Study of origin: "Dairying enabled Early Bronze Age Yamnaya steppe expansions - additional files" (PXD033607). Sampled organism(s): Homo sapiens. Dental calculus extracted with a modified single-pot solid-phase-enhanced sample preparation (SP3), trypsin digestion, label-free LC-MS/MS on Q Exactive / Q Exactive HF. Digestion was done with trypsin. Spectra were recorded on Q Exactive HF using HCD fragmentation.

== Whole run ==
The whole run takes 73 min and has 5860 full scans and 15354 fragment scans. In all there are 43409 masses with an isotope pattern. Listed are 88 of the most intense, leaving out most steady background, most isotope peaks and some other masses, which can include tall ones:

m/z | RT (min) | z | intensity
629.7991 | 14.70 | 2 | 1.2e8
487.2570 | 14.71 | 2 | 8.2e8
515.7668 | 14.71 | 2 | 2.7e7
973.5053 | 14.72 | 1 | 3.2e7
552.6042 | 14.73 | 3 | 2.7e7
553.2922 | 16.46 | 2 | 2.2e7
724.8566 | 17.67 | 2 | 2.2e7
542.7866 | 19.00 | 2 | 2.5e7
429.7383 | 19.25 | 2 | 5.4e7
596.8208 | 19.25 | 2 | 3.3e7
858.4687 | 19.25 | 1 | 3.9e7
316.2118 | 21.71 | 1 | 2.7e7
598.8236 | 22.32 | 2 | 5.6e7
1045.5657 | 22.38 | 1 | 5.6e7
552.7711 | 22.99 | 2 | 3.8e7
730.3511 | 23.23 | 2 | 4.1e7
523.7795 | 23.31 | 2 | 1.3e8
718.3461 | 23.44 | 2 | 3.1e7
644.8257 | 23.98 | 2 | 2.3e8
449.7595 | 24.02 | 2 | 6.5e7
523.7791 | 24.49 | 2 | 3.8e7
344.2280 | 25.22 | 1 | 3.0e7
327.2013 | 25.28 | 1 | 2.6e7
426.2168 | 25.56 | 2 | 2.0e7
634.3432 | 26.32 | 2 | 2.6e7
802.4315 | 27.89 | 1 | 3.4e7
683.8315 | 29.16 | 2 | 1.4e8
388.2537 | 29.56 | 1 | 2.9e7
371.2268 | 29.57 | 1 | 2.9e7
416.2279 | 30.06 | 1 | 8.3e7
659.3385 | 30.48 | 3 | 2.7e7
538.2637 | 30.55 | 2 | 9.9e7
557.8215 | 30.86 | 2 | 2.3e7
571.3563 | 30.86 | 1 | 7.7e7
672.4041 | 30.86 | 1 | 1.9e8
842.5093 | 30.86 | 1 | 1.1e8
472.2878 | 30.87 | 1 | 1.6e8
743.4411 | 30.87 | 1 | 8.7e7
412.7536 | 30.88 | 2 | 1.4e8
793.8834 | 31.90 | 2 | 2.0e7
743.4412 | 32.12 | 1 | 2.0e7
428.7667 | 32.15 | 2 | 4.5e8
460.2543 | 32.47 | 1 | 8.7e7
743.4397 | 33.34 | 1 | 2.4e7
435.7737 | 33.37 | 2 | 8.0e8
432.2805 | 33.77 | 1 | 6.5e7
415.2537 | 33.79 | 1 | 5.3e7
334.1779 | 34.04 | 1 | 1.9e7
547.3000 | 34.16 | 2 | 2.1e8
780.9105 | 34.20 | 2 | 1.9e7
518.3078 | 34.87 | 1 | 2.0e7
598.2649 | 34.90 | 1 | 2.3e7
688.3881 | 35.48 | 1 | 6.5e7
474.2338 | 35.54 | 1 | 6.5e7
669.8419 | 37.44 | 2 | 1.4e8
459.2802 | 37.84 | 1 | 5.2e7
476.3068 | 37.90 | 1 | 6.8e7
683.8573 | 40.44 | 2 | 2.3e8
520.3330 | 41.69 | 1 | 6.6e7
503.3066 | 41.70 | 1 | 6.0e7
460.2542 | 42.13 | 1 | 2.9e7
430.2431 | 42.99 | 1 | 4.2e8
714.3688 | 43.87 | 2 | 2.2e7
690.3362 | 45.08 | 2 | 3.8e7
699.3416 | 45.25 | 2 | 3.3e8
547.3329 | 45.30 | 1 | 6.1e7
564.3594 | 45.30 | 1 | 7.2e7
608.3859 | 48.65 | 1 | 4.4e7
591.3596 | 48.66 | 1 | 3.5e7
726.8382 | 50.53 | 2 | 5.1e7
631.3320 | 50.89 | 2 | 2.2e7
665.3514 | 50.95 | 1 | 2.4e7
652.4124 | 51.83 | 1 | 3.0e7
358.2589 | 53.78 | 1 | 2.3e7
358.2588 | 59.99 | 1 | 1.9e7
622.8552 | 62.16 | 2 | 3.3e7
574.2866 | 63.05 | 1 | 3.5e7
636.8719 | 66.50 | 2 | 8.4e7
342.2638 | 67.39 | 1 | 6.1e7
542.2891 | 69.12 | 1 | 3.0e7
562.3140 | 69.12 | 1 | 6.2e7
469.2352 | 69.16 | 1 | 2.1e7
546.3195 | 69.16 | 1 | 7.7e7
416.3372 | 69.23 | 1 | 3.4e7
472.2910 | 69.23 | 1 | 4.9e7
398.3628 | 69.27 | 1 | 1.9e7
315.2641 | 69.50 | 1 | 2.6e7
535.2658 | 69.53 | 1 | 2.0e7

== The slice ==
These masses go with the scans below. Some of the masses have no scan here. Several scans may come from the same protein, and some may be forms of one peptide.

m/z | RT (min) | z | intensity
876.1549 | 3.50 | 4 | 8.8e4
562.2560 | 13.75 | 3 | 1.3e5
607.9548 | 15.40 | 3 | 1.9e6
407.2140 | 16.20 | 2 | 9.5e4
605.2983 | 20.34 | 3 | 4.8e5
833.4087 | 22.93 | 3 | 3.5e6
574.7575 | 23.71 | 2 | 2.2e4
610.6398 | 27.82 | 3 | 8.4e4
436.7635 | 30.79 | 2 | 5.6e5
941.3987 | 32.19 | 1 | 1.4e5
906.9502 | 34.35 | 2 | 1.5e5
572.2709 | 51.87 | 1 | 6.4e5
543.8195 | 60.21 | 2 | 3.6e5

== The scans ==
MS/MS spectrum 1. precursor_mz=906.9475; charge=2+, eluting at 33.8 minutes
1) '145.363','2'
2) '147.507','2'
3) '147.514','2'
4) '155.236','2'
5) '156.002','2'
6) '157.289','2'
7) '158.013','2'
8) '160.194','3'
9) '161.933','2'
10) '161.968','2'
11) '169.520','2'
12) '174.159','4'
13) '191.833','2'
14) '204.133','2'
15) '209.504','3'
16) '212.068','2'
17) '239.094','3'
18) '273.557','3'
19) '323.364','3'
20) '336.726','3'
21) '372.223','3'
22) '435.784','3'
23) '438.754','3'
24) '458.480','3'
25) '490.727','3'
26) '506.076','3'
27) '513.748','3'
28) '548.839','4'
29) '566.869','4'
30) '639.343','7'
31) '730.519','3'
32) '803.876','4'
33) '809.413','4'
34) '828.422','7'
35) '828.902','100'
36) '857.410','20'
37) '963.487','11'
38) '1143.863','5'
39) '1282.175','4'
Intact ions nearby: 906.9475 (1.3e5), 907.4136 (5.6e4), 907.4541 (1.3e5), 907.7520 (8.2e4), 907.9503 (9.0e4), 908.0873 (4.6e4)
What each peak is: y_2 (204.133), y_4 (372.223), y_7 (639.343), y_9 (809.413), y_19^2 (828.902), y_20^2 (857.410), y_11 (963.487)
Top hit: VGPP[+15.9949]GPSGNAGPP[+15.9949]GPP[+15.9949]GPAGK
Match confidence: 30%

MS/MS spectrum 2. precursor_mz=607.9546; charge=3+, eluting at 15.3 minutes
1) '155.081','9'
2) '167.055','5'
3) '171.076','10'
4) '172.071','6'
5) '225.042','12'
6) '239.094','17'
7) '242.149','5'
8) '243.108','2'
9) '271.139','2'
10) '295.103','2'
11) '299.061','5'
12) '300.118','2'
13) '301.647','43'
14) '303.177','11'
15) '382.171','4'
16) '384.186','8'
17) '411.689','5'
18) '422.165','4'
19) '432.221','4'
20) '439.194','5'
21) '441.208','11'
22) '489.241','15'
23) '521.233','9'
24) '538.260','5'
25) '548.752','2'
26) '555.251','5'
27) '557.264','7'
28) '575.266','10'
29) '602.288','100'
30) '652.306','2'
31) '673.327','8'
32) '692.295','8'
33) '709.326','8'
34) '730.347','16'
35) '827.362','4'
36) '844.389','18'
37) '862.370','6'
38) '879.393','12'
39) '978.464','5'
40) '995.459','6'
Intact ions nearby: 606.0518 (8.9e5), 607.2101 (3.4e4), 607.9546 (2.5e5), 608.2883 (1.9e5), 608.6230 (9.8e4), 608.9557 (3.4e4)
What each peak is: b_2 (155.081), y_6^2 (301.647), y_10-NH3^2 (441.208), b_13^2 (575.266), y_6 (602.288), y_7 (673.327), y_8 (730.347), b_11 (995.459)
Top hit: GPPGESGREGAPGAEGSPGR
Match confidence: 60%

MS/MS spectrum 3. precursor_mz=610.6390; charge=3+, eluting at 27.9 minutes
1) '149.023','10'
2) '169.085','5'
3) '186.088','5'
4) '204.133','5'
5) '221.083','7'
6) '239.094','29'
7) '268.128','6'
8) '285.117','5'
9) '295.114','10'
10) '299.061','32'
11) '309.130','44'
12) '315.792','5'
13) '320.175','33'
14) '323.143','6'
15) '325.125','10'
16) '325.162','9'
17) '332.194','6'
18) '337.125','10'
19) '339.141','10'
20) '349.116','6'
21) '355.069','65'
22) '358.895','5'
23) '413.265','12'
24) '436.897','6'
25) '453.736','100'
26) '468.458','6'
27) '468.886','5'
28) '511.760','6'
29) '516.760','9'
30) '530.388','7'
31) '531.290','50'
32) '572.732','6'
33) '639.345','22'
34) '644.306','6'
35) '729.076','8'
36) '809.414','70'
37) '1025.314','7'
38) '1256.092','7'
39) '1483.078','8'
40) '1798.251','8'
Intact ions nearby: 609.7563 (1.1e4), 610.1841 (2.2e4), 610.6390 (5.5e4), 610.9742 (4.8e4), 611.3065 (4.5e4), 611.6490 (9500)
What each peak is: y_2 (204.133), internal GPP[+15.9949] (268.128), y_7^2 (320.175), y_10^2 (453.736), y_12-H2O^2 (516.760), y_7 (639.345), y_9 (809.414)
Top hit: TGPP[+15.9949]GPSGISGPP[+15.9949]GPP[+15.9949]GPAGK
Match confidence: 30%

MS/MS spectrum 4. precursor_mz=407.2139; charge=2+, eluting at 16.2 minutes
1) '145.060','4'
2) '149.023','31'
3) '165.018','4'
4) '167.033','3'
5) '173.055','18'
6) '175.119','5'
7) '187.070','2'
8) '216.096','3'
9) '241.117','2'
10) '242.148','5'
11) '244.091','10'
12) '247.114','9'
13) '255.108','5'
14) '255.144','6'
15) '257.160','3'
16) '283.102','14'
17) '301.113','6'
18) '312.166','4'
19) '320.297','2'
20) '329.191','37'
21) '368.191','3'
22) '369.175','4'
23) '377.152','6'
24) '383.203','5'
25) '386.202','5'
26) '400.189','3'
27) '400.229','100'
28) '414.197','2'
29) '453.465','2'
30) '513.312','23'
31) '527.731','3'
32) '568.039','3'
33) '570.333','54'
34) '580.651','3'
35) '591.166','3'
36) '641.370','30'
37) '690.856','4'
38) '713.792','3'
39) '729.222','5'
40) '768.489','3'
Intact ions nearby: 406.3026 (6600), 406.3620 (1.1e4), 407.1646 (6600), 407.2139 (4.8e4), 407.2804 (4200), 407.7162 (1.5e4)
What each peak is: a_2 (145.060), b_2 (173.055), y_1 (175.119), internal QL (242.148), y_2-NH3 (255.144), y_5^2 (257.160), b_3-H2O (283.102), b_3 (301.113), y_3-NH3 (312.166), y_3 (329.191), y_4-NH3 (383.203), a_4 (386.202), y_4 (400.229), b_4 (414.197), y_5 (513.312), y_6 (641.370)
Top hit: DGQLAGPR
Match confidence: 98%

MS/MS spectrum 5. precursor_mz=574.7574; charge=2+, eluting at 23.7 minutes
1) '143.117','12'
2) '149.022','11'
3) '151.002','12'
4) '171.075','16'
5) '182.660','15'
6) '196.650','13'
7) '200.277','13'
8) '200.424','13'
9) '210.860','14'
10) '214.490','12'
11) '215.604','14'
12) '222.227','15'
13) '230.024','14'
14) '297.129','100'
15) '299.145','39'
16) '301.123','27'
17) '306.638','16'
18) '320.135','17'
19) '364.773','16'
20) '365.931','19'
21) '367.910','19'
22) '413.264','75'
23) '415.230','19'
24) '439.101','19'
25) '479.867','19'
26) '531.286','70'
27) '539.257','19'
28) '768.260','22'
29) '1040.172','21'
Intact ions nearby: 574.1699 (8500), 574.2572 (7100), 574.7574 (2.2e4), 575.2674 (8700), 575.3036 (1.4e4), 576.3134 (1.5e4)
What each peak is: nothing assigned
Top hit: unassigned

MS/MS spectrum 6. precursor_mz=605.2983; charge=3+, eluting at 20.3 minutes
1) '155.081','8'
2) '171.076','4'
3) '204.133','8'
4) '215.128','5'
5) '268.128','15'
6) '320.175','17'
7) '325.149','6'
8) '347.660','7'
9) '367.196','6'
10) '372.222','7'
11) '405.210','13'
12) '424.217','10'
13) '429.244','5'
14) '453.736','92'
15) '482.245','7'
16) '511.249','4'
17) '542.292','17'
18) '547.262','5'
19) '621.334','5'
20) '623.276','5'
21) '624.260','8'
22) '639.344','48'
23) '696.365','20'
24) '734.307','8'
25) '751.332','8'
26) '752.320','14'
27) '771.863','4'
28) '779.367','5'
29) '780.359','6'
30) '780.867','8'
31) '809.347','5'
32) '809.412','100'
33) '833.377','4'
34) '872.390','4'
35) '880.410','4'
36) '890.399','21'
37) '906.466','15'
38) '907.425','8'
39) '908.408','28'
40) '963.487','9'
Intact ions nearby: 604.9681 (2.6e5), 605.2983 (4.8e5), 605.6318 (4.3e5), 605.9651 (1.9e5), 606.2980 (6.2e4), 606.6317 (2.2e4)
What each peak is: nothing assigned
Top hit: unidentified

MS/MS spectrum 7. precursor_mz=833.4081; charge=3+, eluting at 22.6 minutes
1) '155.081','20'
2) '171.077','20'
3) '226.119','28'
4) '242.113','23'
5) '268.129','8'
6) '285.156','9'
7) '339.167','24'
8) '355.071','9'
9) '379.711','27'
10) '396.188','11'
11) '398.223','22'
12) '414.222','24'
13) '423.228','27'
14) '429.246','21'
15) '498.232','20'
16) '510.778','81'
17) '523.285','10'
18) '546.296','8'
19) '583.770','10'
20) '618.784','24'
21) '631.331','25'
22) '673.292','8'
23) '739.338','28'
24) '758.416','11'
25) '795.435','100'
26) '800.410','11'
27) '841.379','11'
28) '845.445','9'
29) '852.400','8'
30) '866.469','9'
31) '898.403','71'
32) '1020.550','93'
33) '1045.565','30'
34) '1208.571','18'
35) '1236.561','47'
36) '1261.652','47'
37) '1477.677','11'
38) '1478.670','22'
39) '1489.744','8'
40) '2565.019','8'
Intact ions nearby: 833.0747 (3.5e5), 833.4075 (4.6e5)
What each peak is: nothing assigned
Top hit: no confident match

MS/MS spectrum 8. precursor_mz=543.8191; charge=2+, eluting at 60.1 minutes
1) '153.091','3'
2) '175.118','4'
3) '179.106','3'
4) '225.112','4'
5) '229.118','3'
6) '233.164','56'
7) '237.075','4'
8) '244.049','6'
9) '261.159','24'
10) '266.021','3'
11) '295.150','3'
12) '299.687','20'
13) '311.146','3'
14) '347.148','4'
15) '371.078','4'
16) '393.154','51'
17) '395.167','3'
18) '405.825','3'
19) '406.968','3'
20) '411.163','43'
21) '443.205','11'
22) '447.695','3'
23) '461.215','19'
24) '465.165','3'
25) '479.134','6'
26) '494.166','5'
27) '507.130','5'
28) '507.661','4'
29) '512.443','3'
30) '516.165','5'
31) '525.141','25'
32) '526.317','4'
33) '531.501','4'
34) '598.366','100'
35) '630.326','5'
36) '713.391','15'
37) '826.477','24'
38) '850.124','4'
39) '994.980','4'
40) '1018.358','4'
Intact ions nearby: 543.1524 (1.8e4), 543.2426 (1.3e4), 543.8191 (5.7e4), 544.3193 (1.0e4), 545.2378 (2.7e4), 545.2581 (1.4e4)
What each peak is: nothing assigned
Top hit: unassigned

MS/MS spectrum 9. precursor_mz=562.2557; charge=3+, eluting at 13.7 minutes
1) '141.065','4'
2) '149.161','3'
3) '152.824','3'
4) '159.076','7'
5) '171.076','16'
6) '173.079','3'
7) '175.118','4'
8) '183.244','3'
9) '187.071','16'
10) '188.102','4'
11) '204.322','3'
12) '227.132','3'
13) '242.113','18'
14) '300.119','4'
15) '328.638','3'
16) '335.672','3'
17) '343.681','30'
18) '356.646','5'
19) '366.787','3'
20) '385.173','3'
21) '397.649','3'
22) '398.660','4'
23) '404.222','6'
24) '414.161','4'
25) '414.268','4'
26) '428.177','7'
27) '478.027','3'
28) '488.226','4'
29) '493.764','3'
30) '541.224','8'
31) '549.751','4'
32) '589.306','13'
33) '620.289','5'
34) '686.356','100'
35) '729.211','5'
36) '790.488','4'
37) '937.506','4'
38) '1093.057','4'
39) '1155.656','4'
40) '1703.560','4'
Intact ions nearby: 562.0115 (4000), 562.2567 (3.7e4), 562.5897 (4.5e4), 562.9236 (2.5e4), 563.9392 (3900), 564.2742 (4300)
What each peak is: a_2 (159.076), internal P[+15.9949]G (171.076), y_1 (175.118), b_2 (187.071), internal P[+15.9949]GA (242.113), b_3 (300.119), y_7^2 (343.681), y_4 (404.222), internal P[+15.9949]GEN (414.161), b_5 (428.177), b_6 (541.224), y_6 (589.306), y_13-H2O^2 (620.289), y_7 (686.356)
Top hit: GEP[+15.9949]GAP[+15.9949]GENGTPGQTGAR
Match confidence: 40%

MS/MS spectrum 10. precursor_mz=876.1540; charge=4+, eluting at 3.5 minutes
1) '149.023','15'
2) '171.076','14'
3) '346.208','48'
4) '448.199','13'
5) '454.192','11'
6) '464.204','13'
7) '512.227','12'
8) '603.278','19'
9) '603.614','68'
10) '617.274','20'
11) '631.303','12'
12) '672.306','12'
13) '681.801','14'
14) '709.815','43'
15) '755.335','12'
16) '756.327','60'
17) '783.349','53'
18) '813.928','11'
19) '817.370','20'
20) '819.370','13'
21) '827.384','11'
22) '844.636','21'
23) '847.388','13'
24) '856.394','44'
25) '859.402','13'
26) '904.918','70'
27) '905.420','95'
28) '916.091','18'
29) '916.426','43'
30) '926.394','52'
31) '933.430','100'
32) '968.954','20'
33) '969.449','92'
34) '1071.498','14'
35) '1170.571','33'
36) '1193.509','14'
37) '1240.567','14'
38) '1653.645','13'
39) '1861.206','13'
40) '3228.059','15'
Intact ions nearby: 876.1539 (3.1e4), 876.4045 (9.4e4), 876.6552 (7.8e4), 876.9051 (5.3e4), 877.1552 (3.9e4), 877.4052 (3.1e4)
What each peak is: internal P[+15.9949]G (171.076), y_4 (346.208), internal PP[+15.9949]GAD (454.192), b_11^2 (512.227), y_20^3 (603.614), y_7 (631.303), b_15-H2O^2 (672.306), b_16^2 (709.815), b_8 (756.327), b_17^2 (783.349), y_9 (817.370), y_19^2 (856.394), y_29^3 (859.402), y_20^2 (904.918), y_20^2 M+1 (905.420), y_31^3 (916.091), y_31^3 M+1 (916.426), b_10 (926.394), y_21^2 (933.430), y_22^2 (968.954), y_13 (1170.571), b_13 (1193.509)
Top hit: GAP[+15.9949]GDRGEP[+15.9949]GPP[+15.9949]GPAGFAGPP[+15.9949]GADGQPGAKGEP[+15.9949]GDAGAK
Match confidence: 35%

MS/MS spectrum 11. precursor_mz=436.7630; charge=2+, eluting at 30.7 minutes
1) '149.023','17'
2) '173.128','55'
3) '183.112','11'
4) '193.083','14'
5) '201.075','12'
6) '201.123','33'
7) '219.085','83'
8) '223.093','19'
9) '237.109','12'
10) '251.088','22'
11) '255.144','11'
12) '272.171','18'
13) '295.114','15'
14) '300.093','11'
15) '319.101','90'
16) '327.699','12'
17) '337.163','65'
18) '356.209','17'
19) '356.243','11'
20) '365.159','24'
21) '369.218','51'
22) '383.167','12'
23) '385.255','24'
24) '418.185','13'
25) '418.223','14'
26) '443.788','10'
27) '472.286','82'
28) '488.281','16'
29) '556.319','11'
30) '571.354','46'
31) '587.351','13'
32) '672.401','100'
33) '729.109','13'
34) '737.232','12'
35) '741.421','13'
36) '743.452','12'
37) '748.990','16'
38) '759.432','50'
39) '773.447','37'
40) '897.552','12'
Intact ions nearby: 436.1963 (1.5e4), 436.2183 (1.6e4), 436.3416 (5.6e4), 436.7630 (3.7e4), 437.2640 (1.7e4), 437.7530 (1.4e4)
What each peak is: nothing assigned
Top hit: no reliable match

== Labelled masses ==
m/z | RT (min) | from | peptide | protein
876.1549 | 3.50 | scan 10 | GAP[+15.9949]GDRGEP[+15.9949]GPP[+15.9949]GPAGFAGPP[+15.9949]GADGQPGAKGEP[+15.9949]GDAGAK (only a guess) | COL1A1, if the peptide is right
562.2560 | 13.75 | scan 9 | GEP[+15.9949]GAP[+15.9949]GENGTPGQTGAR (only a guess) | COL1A2, if the peptide is right
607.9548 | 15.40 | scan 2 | GPPGESGREGAPGAEGSPGR (uncertain) | COL1A1, if the peptide is right
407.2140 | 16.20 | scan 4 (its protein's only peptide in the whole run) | DGQLAGPR | EGLN3 (rests on one peptide)
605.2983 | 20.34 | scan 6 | unassigned | -
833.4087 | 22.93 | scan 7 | unassigned | -
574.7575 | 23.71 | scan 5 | unassigned | -
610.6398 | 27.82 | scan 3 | TGPP[+15.9949]GPSGISGPP[+15.9949]GPP[+15.9949]GPAGK (only a guess) | COL1A2, if the peptide is right
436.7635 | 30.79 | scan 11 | unassigned | -
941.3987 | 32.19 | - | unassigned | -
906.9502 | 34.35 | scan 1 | VGPP[+15.9949]GPSGNAGPP[+15.9949]GPP[+15.9949]GPAGK (only a guess) | COL1A1, if the peptide is right
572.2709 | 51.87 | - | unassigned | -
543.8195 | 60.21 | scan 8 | unassigned | -